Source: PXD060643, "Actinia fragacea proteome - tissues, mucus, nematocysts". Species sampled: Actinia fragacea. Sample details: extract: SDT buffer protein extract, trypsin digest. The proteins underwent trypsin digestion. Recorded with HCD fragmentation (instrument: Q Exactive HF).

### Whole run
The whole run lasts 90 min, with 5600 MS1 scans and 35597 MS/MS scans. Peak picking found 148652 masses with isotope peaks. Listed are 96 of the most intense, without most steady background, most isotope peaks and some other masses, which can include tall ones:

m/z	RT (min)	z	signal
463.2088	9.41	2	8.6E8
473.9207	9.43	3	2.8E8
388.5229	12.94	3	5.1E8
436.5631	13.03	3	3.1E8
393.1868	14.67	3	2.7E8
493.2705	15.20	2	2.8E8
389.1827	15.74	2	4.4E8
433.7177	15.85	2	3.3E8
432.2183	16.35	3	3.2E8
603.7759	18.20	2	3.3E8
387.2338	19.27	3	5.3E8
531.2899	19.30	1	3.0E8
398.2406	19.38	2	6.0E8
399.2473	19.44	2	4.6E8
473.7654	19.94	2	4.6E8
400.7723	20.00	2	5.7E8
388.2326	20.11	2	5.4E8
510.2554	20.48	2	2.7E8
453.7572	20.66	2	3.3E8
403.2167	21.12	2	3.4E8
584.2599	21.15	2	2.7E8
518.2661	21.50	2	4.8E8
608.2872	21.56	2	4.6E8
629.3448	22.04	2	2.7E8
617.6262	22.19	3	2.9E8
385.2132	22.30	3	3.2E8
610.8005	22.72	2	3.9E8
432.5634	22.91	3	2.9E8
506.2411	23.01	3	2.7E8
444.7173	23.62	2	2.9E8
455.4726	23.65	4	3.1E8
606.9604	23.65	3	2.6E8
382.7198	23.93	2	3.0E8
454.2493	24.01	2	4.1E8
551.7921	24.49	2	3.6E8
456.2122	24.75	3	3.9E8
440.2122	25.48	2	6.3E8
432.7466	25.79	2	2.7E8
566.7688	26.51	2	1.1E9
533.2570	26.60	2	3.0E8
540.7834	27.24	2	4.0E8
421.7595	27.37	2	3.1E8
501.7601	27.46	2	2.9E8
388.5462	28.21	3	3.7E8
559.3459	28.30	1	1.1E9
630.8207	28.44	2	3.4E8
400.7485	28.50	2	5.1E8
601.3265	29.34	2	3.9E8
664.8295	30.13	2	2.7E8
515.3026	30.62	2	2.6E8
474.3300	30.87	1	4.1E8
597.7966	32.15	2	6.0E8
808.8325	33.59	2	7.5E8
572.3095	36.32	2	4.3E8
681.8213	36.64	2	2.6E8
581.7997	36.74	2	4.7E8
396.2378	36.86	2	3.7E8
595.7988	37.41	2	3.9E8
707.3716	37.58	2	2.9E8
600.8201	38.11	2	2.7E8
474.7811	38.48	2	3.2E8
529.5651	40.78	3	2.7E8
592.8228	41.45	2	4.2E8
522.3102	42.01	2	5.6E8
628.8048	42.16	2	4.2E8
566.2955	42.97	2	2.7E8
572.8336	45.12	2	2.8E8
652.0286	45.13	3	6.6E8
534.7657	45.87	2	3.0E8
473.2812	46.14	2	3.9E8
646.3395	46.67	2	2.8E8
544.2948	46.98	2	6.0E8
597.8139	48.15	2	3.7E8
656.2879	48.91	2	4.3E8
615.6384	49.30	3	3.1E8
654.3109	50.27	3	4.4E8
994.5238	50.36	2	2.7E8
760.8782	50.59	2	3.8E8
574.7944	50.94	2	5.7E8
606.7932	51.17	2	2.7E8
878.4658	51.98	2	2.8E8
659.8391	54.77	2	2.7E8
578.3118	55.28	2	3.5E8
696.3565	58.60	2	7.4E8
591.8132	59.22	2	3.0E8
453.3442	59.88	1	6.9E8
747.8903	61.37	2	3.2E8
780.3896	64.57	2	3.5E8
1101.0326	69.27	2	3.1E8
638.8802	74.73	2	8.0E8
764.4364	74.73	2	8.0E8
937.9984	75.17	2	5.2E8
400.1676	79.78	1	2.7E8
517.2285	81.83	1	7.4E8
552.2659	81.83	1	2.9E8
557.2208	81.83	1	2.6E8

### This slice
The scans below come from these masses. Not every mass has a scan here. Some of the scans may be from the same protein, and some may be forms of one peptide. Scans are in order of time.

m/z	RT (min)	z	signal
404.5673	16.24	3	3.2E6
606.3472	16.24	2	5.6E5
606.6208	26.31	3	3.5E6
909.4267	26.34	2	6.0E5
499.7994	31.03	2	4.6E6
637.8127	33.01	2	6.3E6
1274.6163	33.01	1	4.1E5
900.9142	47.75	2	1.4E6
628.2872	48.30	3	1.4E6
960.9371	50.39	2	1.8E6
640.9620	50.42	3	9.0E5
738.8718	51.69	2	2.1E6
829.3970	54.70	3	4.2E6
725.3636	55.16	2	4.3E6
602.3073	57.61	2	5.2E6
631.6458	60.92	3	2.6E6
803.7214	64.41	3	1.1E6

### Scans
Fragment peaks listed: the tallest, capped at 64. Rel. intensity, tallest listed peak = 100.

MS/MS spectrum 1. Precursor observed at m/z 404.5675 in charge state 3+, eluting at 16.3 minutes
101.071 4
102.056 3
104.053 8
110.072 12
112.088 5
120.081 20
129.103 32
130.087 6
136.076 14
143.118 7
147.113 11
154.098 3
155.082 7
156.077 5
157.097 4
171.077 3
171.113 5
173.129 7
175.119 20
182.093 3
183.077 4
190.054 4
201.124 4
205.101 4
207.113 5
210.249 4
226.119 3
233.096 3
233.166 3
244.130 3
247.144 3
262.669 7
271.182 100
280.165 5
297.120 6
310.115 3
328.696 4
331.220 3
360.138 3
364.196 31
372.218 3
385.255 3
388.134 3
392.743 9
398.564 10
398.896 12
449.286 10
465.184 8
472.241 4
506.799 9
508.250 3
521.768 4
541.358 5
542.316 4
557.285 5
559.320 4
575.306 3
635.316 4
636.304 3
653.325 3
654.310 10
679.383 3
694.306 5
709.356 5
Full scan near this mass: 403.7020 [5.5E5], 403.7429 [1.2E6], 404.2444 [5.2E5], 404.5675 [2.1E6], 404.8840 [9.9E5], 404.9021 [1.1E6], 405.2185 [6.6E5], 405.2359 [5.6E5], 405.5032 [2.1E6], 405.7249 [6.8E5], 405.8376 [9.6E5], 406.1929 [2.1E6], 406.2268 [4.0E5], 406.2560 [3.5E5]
Peptide candidates:
1. QADLKDPLRR [confident]
Source protein: Catenin alpha-2-like (LOC116299831, A0A6P8IB19, Actinia tenebrosa)
Marked peaks: {"175.119": "y1", "331.220": "y2", "541.358": "y4", "271.182": "y4++", "328.696": "y5++", "392.743": "y6++", "449.286": "y7++", "506.799": "y8++", "542.316": "y9++", "262.669": "y4-NH3++", "182.093": "b2-H2O", "183.077": "b2-NH3", "297.120": "b3-H2O", "653.325": "b6-H2O", "654.310": "b6-NH3", "101.071": "a1", "398.564": "precursor-H2O+++", "398.896": "precursor-NH3+++", "244.130": "KD internal", "472.241": "DLKD internal", "112.088": "imm. R-NH3"}

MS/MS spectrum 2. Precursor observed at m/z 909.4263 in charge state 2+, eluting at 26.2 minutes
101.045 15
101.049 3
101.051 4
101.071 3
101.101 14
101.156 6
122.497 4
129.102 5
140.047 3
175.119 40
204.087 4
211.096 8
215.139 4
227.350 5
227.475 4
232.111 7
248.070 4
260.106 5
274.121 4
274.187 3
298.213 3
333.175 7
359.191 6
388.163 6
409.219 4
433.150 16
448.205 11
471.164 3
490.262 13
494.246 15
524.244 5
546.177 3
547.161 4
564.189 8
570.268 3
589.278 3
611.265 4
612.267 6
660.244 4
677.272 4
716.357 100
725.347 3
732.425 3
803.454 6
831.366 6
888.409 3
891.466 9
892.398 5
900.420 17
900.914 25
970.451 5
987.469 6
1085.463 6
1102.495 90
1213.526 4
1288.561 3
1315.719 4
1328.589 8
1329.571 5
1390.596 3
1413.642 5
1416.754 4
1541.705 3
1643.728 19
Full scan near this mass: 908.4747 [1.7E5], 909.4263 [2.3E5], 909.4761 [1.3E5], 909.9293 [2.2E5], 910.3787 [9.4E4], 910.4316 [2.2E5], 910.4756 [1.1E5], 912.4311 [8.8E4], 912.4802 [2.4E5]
Peptide candidates:
1. C(cam)VQSLQDRDPESLDR [confident]
Source protein: Catenin alpha-2-like (LOC116299831, A0A6P8IB19, Actinia tenebrosa)
Marked peaks: {"175.119": "y1", "490.262": "y4", "716.357": "y6", "260.106": "b2", "388.163": "b3", "831.366": "b7", "987.469": "b8", "1102.495": "b9", "1328.589": "b11", "1643.728": "b14", "1541.705": "y13-NH3", "570.268": "b5-H2O", "970.451": "b8-NH3", "1085.463": "b9-NH3", "232.111": "a2", "900.420": "precursor-H2O++", "900.914": "precursor-NH3++", "101.071": "imm. Q"}

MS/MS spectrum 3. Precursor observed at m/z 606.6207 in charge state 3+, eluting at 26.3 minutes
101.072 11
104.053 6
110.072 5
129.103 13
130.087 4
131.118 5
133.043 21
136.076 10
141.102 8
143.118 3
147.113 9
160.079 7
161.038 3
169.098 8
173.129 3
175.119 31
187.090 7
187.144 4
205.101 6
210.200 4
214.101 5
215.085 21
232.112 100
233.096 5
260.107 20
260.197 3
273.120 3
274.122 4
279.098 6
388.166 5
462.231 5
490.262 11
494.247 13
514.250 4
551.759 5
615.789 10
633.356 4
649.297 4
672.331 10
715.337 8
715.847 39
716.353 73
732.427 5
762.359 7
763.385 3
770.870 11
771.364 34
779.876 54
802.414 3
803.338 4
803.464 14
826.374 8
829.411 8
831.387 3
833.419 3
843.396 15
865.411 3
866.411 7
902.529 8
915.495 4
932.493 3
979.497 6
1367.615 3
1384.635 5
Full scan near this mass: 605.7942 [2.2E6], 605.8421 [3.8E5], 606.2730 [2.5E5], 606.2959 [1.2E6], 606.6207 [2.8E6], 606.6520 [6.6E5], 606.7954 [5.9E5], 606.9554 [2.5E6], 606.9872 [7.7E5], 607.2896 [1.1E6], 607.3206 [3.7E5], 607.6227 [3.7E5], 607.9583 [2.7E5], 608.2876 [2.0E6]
The same neutral mass as scan 2, in a different charge state and at about the same time. The peaks in common include scan 2's b2, b3, y1 and y4.
Peptide candidates:
1. C(cam)VQSLQDRDPESLDR [confident]
Source protein: Catenin alpha-2-like (LOC116299831, A0A6P8IB19, Actinia tenebrosa)
Marked peaks: {"175.119": "y1", "490.262": "y4", "831.387": "y7", "615.789": "y10++", "672.331": "y11++", "715.847": "y12++", "779.876": "y13++", "829.411": "y14++", "260.107": "b2", "388.166": "b3", "273.120": "y2-NH3", "770.870": "y13-H2O++", "771.364": "y13-NH3++", "133.043": "a1", "232.112": "a2", "101.072": "imm. Q"}

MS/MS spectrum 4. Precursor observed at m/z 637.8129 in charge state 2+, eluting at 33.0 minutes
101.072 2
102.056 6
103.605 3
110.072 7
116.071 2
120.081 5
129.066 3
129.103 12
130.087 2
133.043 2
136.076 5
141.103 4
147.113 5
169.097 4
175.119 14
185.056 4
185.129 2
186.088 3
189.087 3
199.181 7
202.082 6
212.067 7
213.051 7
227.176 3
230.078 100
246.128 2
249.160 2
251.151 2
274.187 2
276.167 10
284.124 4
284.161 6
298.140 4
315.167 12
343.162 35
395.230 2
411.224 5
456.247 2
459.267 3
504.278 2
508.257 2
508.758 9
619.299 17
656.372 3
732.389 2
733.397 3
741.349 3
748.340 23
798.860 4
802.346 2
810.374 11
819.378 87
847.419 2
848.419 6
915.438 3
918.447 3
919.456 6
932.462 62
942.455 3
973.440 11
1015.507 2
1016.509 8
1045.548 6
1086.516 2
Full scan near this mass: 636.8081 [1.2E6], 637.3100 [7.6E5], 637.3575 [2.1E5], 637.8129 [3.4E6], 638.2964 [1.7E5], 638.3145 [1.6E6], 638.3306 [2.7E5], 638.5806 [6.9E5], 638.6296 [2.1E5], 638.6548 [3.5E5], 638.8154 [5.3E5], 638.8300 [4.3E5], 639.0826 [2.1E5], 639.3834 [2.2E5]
Peptide candidates:
1. DNIIAEC(cam)NAVR [confident]
Source protein: Catenin alpha-2-like (LOC116299831, A0A6P8IB19, Actinia tenebrosa)
Marked peaks: {"175.119": "y1", "274.187": "y2", "459.267": "y4", "619.299": "y5", "748.340": "y6", "819.378": "y7", "932.462": "y8", "1045.548": "y9", "230.078": "b2", "343.162": "b3", "456.247": "b4", "802.346": "y7-NH3", "915.438": "y8-NH3", "212.067": "b2-H2O", "213.051": "b2-NH3", "202.082": "a2", "315.167": "a3", "185.129": "IA internal", "186.088": "NA internal", "199.181": "II-CO internal", "227.176": "II internal", "102.056": "imm. E", "133.043": "imm. C(cam)"}

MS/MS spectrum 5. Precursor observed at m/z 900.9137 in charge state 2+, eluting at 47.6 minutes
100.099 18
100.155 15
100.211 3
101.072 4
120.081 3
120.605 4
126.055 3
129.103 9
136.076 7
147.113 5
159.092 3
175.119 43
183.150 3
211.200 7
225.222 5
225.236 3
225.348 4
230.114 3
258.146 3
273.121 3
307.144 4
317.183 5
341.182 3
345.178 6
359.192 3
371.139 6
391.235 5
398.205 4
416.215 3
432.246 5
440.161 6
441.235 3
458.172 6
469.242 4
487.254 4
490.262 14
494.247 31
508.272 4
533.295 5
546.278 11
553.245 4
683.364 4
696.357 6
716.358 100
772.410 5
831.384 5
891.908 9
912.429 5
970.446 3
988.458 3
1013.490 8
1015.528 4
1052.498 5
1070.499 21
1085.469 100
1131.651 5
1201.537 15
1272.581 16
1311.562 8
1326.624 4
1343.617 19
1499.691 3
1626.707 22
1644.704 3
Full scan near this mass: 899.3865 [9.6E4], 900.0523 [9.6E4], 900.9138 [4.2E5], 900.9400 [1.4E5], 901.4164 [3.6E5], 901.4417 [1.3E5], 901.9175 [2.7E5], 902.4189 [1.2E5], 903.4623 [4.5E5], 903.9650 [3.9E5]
Compared with scan 2, this peptide measures about 17.03 Da lighter. Recurring here: scan 2's y1, y4 and y6. Shifted by that mass: scan 2's b3 to 371.139, b8 to 970.446, b9 to 1085.469, b11 to 1311.562, b14 to 1626.707.
Peptide candidates:
1. C(pyrocam)VQSLQDRDPESLDR [likely]
Source protein: Catenin alpha-2-like (LOC116299831, A0A6P8IB19, Actinia tenebrosa), if the peptide is right
Marked peaks: {"175.119": "y1", "490.262": "y4", "716.358": "y6", "831.384": "y7", "494.247": "y8++", "371.139": "b3", "458.172": "b4", "970.446": "b8", "1085.469": "b9", "1311.562": "b11", "1626.707": "b14", "273.121": "y2-NH3", "1326.624": "y11-NH3", "440.161": "b4-H2O", "553.245": "b5-H2O", "891.908": "precursor-H2O++", "101.072": "imm. Q"}

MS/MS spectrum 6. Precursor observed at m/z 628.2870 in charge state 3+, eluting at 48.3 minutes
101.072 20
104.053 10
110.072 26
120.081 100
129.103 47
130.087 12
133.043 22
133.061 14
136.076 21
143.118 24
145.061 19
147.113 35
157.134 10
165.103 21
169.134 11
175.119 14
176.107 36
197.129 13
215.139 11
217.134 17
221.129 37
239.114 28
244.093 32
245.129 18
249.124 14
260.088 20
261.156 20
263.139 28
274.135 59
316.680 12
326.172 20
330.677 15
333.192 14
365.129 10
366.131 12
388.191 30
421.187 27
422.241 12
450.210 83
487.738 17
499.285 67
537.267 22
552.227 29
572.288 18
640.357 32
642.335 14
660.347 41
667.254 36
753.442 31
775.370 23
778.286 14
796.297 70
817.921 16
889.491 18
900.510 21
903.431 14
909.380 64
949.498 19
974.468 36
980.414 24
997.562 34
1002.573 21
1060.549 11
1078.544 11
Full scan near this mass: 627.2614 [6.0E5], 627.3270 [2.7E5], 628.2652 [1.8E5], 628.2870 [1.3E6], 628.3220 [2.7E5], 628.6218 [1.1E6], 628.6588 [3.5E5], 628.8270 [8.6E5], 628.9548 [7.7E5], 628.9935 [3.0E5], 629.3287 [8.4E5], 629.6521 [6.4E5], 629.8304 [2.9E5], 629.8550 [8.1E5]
Peptide candidates:
1. HTPGGPLDQAIEDMC(cam)NK [confident]
Source protein: Catenin alpha-2-like (LOC116299831, A0A6P8IB19, Actinia tenebrosa)
Marked peaks: {"147.113": "y1", "261.156": "y2", "421.187": "y3", "552.227": "y4", "667.254": "y5", "796.297": "y6", "909.380": "y7", "980.414": "y8", "239.114": "b2", "450.210": "b5", "274.135": "b6++", "660.347": "b7", "330.677": "b7++", "775.370": "b8", "388.191": "b8++", "903.431": "b9", "974.468": "b10", "487.738": "b10++", "129.103": "y1-H2O", "130.087": "y1-NH3", "778.286": "y6-H2O", "642.335": "b7-H2O", "244.093": "DQ internal", "326.172": "PLD internal", "422.241": "PGGPL internal", "537.267": "PGGPLD internal", "101.072": "imm. Q", "104.053": "imm. M", "110.072": "imm. H", "133.043": "imm. C(cam)"}

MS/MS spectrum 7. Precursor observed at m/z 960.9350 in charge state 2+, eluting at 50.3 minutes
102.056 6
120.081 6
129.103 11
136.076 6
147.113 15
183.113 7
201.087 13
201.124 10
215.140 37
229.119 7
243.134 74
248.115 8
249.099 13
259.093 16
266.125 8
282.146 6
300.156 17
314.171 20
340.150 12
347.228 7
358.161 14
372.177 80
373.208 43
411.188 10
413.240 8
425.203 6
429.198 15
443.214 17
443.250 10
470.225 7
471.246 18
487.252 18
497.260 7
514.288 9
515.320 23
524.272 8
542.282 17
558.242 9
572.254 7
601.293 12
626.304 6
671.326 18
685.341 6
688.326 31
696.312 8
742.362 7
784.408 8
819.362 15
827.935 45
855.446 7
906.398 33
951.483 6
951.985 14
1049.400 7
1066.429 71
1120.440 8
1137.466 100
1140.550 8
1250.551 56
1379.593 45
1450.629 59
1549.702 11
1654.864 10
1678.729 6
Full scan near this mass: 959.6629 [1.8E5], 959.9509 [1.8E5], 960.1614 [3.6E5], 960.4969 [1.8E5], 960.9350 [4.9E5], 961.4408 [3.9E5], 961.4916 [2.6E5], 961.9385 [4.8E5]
Peptide candidates:
1. LEEVAELAC(cam)SMSNNPEK [probable]
Source protein: Catenin alpha-2-like (LOC116299831, A0A6P8IB19, Actinia tenebrosa)
Marked peaks: {"147.113": "y1", "373.208": "y3", "487.252": "y4", "601.293": "y5", "688.326": "y6", "819.362": "y7", "906.398": "y8", "1066.429": "y9", "1137.466": "y10", "1250.551": "y11", "1379.593": "y12", "1450.629": "y13", "1549.702": "y14", "1678.729": "y15", "243.134": "b2", "372.177": "b3", "471.246": "b4", "542.282": "b5", "671.326": "b6", "784.408": "b7", "855.446": "b8", "129.103": "y1-H2O", "470.225": "y4-NH3", "1049.400": "y9-NH3", "1120.440": "y10-NH3", "524.272": "b5-H2O", "215.140": "a2", "443.250": "a4", "514.288": "a5", "201.087": "AE internal", "201.124": "EV-CO internal", "229.119": "EV internal", "259.093": "EE internal", "282.146": "EVA-H2O internal", "300.156": "EVA internal", "314.171": "AEL internal", "340.150": "EEV-H2O internal", "358.161": "EEV internal", "413.240": "VAEL internal", "429.198": "EEVA internal", "102.056": "imm. E"}

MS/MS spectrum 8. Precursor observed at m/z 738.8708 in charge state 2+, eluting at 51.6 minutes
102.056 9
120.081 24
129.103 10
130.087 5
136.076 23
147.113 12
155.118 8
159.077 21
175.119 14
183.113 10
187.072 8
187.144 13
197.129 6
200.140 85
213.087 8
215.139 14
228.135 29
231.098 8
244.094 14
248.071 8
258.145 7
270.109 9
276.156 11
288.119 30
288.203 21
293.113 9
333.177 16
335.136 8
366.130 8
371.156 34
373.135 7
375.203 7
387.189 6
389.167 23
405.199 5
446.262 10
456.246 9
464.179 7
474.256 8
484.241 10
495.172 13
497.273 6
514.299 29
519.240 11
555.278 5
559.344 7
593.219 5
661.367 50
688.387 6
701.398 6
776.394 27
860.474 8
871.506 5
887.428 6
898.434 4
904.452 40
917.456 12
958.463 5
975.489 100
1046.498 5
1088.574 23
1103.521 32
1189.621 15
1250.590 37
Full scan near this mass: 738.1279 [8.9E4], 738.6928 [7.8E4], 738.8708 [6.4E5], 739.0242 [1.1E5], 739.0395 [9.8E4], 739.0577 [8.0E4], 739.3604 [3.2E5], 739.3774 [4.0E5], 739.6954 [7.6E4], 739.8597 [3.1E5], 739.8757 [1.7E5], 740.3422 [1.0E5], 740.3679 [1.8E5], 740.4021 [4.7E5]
Peptide candidates:
1. TGETIAQDFPEIR [confident]
Source protein: Catenin alpha-2-like (LOC116299831, A0A6P8IB19, Actinia tenebrosa)
Marked peaks: {"175.119": "y1", "288.203": "y2", "514.299": "y4", "661.367": "y5", "776.394": "y6", "904.452": "y7", "975.489": "y8", "1088.574": "y9", "1189.621": "y10", "159.077": "b2", "288.119": "b3", "389.167": "b4", "497.273": "y4-NH3", "887.428": "y7-NH3", "958.463": "y8-NH3", "270.109": "b3-H2O", "371.156": "b4-H2O", "484.241": "b5-H2O", "555.278": "b6-H2O", "187.072": "GE internal", "187.144": "TI-CO internal", "197.129": "TI-H2O internal", "213.087": "ET-H2O internal", "215.139": "TI internal", "231.098": "ET internal", "244.094": "QD internal", "102.056": "imm. E", "120.081": "imm. F"}

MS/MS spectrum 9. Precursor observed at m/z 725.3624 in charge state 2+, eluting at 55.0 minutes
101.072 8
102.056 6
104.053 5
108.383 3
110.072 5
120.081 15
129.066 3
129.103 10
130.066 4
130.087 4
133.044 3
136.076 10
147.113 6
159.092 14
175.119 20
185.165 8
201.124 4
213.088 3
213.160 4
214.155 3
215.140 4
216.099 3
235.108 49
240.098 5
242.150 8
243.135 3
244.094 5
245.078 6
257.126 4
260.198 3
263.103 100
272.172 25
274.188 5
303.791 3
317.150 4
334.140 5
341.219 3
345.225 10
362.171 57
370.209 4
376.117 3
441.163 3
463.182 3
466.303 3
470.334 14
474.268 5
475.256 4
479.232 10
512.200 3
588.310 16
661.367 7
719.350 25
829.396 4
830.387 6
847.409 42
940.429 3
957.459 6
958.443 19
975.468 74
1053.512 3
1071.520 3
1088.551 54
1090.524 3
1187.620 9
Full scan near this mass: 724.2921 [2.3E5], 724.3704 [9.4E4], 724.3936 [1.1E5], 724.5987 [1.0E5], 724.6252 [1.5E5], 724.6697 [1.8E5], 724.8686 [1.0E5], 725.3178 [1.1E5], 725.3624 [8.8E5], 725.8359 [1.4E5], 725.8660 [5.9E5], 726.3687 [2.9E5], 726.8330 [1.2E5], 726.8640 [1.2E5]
Peptide candidates:
1. DFVIQQMNEAVR [confident]
Source protein: Catenin alpha-2-like (LOC116299831, A0A6P8IB19, Actinia tenebrosa)
Marked peaks: {"175.119": "y1", "274.188": "y2", "345.225": "y3", "474.268": "y4", "588.310": "y5", "719.350": "y6", "847.409": "y7", "975.468": "y8", "1088.551": "y9", "1187.620": "y10", "263.103": "b2", "362.171": "b3", "475.256": "b4", "829.396": "y7-H2O", "830.387": "y7-NH3", "957.459": "y8-H2O", "479.232": "y8-H2O++", "1071.520": "y9-NH3", "958.443": "b8-H2O", "235.108": "a2", "185.165": "VI-CO internal", "213.160": "VI internal", "214.155": "IQ-CO internal", "216.099": "NE-CO internal", "242.150": "IQ internal", "244.094": "NE internal", "257.126": "QQ internal", "341.219": "VIQ internal", "370.209": "IQQ internal", "101.072": "imm. Q", "102.056": "imm. E", "104.053": "imm. M", "120.081": "imm. F"}

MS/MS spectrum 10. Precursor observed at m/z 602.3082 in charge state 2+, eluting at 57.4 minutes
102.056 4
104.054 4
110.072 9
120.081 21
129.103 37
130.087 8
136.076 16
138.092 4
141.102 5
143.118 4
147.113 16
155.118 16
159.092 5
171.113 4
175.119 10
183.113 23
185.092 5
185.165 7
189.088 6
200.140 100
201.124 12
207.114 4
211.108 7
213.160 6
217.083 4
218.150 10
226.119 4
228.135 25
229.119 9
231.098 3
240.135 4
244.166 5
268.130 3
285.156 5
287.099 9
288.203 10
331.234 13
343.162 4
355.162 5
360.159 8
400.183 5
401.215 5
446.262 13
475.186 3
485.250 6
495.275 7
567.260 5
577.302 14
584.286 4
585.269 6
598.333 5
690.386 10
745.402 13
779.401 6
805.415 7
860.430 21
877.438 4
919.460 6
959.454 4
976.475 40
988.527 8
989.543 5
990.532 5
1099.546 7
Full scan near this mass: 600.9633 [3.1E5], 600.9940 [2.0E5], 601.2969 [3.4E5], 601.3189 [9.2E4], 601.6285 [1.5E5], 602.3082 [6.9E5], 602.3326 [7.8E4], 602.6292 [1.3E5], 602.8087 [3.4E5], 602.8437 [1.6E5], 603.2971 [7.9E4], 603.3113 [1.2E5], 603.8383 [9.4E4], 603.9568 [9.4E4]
Peptide candidates:
1. NLGNDLMDLAK [confident]
Source protein: Catenin alpha-2-like (LOC116299831, A0A6P8IB19, Actinia tenebrosa)
Marked peaks: {"147.113": "y1", "218.150": "y2", "331.234": "y3", "446.262": "y4", "577.302": "y5", "690.386": "y6", "805.415": "y7", "919.460": "y8", "976.475": "y9", "228.135": "b2", "285.156": "b3", "129.103": "y1-H2O", "130.087": "y1-NH3", "201.124": "y2-NH3", "959.454": "y9-NH3", "211.108": "b2-NH3", "268.130": "b3-NH3", "200.140": "a2", "143.118": "LG-CO internal", "171.113": "LG internal", "229.119": "DL internal", "287.099": "GND internal", "343.162": "NDL internal", "360.159": "DLM internal", "400.183": "LGND internal", "475.186": "DLMD internal", "104.054": "imm. M"}

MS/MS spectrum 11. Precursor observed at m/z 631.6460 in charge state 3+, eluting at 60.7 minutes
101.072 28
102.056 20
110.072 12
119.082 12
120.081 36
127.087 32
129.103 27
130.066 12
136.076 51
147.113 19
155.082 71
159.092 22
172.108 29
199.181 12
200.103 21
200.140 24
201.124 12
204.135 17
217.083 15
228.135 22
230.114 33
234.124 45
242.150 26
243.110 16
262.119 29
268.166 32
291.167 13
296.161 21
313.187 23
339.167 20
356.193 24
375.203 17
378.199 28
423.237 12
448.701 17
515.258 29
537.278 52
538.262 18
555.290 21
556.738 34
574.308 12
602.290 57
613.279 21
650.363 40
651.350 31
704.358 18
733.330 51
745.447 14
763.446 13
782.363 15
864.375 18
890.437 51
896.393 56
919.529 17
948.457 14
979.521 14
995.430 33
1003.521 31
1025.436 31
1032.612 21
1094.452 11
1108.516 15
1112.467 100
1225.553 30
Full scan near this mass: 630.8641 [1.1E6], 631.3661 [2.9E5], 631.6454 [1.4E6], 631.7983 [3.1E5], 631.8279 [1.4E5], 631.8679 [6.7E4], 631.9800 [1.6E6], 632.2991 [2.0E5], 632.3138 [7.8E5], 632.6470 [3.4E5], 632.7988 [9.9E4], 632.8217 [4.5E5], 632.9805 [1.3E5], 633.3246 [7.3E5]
Peptide candidates:
1. QALQNLLSEYMSHSSGK [confident]
Source protein: Catenin alpha-2-like (LOC116299831, A0A6P8IB19, Actinia tenebrosa)
Marked peaks: {"147.113": "y1", "204.135": "y2", "291.167": "y3", "378.199": "y4", "515.258": "y5", "602.290": "y6", "733.330": "y7", "896.393": "y8", "448.701": "y8++", "1025.436": "y9", "1112.467": "y10", "556.738": "y10++", "1225.553": "y11", "613.279": "y11++", "200.103": "b2", "313.187": "b3", "555.290": "b5", "129.103": "y1-H2O", "1094.452": "y10-H2O", "782.363": "y14-NH3++", "296.161": "b3-NH3", "423.237": "b4-H2O", "537.278": "b5-H2O", "538.262": "b5-NH3", "650.363": "b6-H2O", "651.350": "b6-NH3", "763.446": "b7-H2O", "979.521": "b9-H2O", "101.072": "a1", "172.108": "a2", "200.140": "NL-CO internal", "201.124": "LS internal", "217.083": "SE internal", "228.135": "NL internal", "242.150": "LQ internal", "243.110": "QN internal", "356.193": "LQN internal", "102.056": "imm. E", "110.072": "imm. H", "136.076": "imm. Y"}

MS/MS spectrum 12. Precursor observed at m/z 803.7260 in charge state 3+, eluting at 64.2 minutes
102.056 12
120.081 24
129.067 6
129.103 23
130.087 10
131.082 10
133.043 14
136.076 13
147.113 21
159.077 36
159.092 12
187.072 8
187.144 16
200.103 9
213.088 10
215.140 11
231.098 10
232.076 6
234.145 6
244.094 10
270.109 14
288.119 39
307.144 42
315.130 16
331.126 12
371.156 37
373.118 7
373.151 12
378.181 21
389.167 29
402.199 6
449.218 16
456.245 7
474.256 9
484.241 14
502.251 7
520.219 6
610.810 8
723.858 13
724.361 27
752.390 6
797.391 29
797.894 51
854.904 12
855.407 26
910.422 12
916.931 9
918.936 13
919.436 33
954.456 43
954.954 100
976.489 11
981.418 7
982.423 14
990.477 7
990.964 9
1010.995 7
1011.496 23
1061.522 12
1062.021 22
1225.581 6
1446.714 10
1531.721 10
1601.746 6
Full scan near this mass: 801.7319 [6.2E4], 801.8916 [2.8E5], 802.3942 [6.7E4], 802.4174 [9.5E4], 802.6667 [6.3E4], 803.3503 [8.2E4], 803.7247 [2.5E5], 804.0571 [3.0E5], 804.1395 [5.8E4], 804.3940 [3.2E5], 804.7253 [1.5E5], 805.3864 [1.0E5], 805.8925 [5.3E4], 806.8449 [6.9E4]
Compared with scan 8, this peptide measures about 932.43 Da heavier. Recurring here: scan 8's b2, b3 and b4. Shifted by that mass: scan 8's y4 to 1446.714 (y12 here).
Peptide candidates:
1. TGETIAQDFPEIREEMLAAC(cam)K [probable]
Source protein: Catenin alpha-2-like (LOC116299831, A0A6P8IB19, Actinia tenebrosa)
Marked peaks: {"147.113": "y1", "307.144": "y2", "378.181": "y3", "449.218": "y4", "610.810": "y10++", "1446.714": "y12", "723.858": "y12++", "797.391": "y13++", "854.904": "y14++", "918.936": "y15++", "954.456": "y16++", "1010.995": "y17++", "1061.522": "y18++", "159.077": "b2", "288.119": "b3", "389.167": "b4", "502.251": "b5", "129.103": "y1-H2O", "130.087": "y1-NH3", "910.422": "y15-NH3++", "270.109": "b3-H2O", "371.156": "b4-H2O", "484.241": "b5-H2O", "131.082": "a2", "474.256": "a5", "187.072": "GE internal", "187.144": "TI-CO internal", "200.103": "AQ internal", "213.088": "ET-H2O internal", "215.140": "TI internal", "231.098": "ET internal", "232.076": "AC(cam) internal", "244.094": "QD internal", "315.130": "AQD internal", "102.056": "imm. E", "120.081": "imm. F", "133.043": "imm. C(cam)", "797.894": "y13++ isotope", "1062.021": "y18++ isotope"}

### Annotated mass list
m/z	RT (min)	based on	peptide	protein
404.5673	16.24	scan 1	QADLKDPLRR	Catenin alpha-2-like (A0A6P8IB19)
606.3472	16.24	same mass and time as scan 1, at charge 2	QADLKDPLRR	Catenin alpha-2-like (A0A6P8IB19)
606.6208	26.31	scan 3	C(cam)VQSLQDRDPESLDR	Catenin alpha-2-like (A0A6P8IB19)
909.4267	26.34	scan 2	C(cam)VQSLQDRDPESLDR	Catenin alpha-2-like (A0A6P8IB19)
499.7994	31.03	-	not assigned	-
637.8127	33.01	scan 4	DNIIAEC(cam)NAVR	Catenin alpha-2-like (A0A6P8IB19)
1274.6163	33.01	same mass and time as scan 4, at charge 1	DNIIAEC(cam)NAVR	Catenin alpha-2-like (A0A6P8IB19)
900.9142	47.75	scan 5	C(pyrocam)VQSLQDRDPESLDR (uncertain)	Catenin alpha-2-like (A0A6P8IB19), if the peptide is right
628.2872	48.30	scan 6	HTPGGPLDQAIEDMC(cam)NK	Catenin alpha-2-like (A0A6P8IB19)
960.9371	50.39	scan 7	LEEVAELAC(cam)SMSNNPEK	Catenin alpha-2-like (A0A6P8IB19)
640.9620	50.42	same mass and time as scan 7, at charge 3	LEEVAELAC(cam)SMSNNPEK	Catenin alpha-2-like (A0A6P8IB19)
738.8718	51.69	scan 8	TGETIAQDFPEIR	Catenin alpha-2-like (A0A6P8IB19)
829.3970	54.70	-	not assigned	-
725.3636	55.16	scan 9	DFVIQQMNEAVR	Catenin alpha-2-like (A0A6P8IB19)
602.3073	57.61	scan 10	NLGNDLMDLAK	Catenin alpha-2-like (A0A6P8IB19)
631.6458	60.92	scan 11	QALQNLLSEYMSHSSGK	Catenin alpha-2-like (A0A6P8IB19)
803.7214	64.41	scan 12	TGETIAQDFPEIREEMLAAC(cam)K	Catenin alpha-2-like (A0A6P8IB19)

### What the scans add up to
- Scans 1, 2, 3, 4, 6, 7, 8, 9, 10, 11 and 12: 10 peptides of Catenin alpha-2-like (LOC116299831, A0A6P8IB19, Actinia tenebrosa). These scans cover residues 81-101, 185-195, 201-210, 248-259, 335-362, 365-381, 437-453 and 533-547 of its 1272 residues. Scan 5 may belong here too.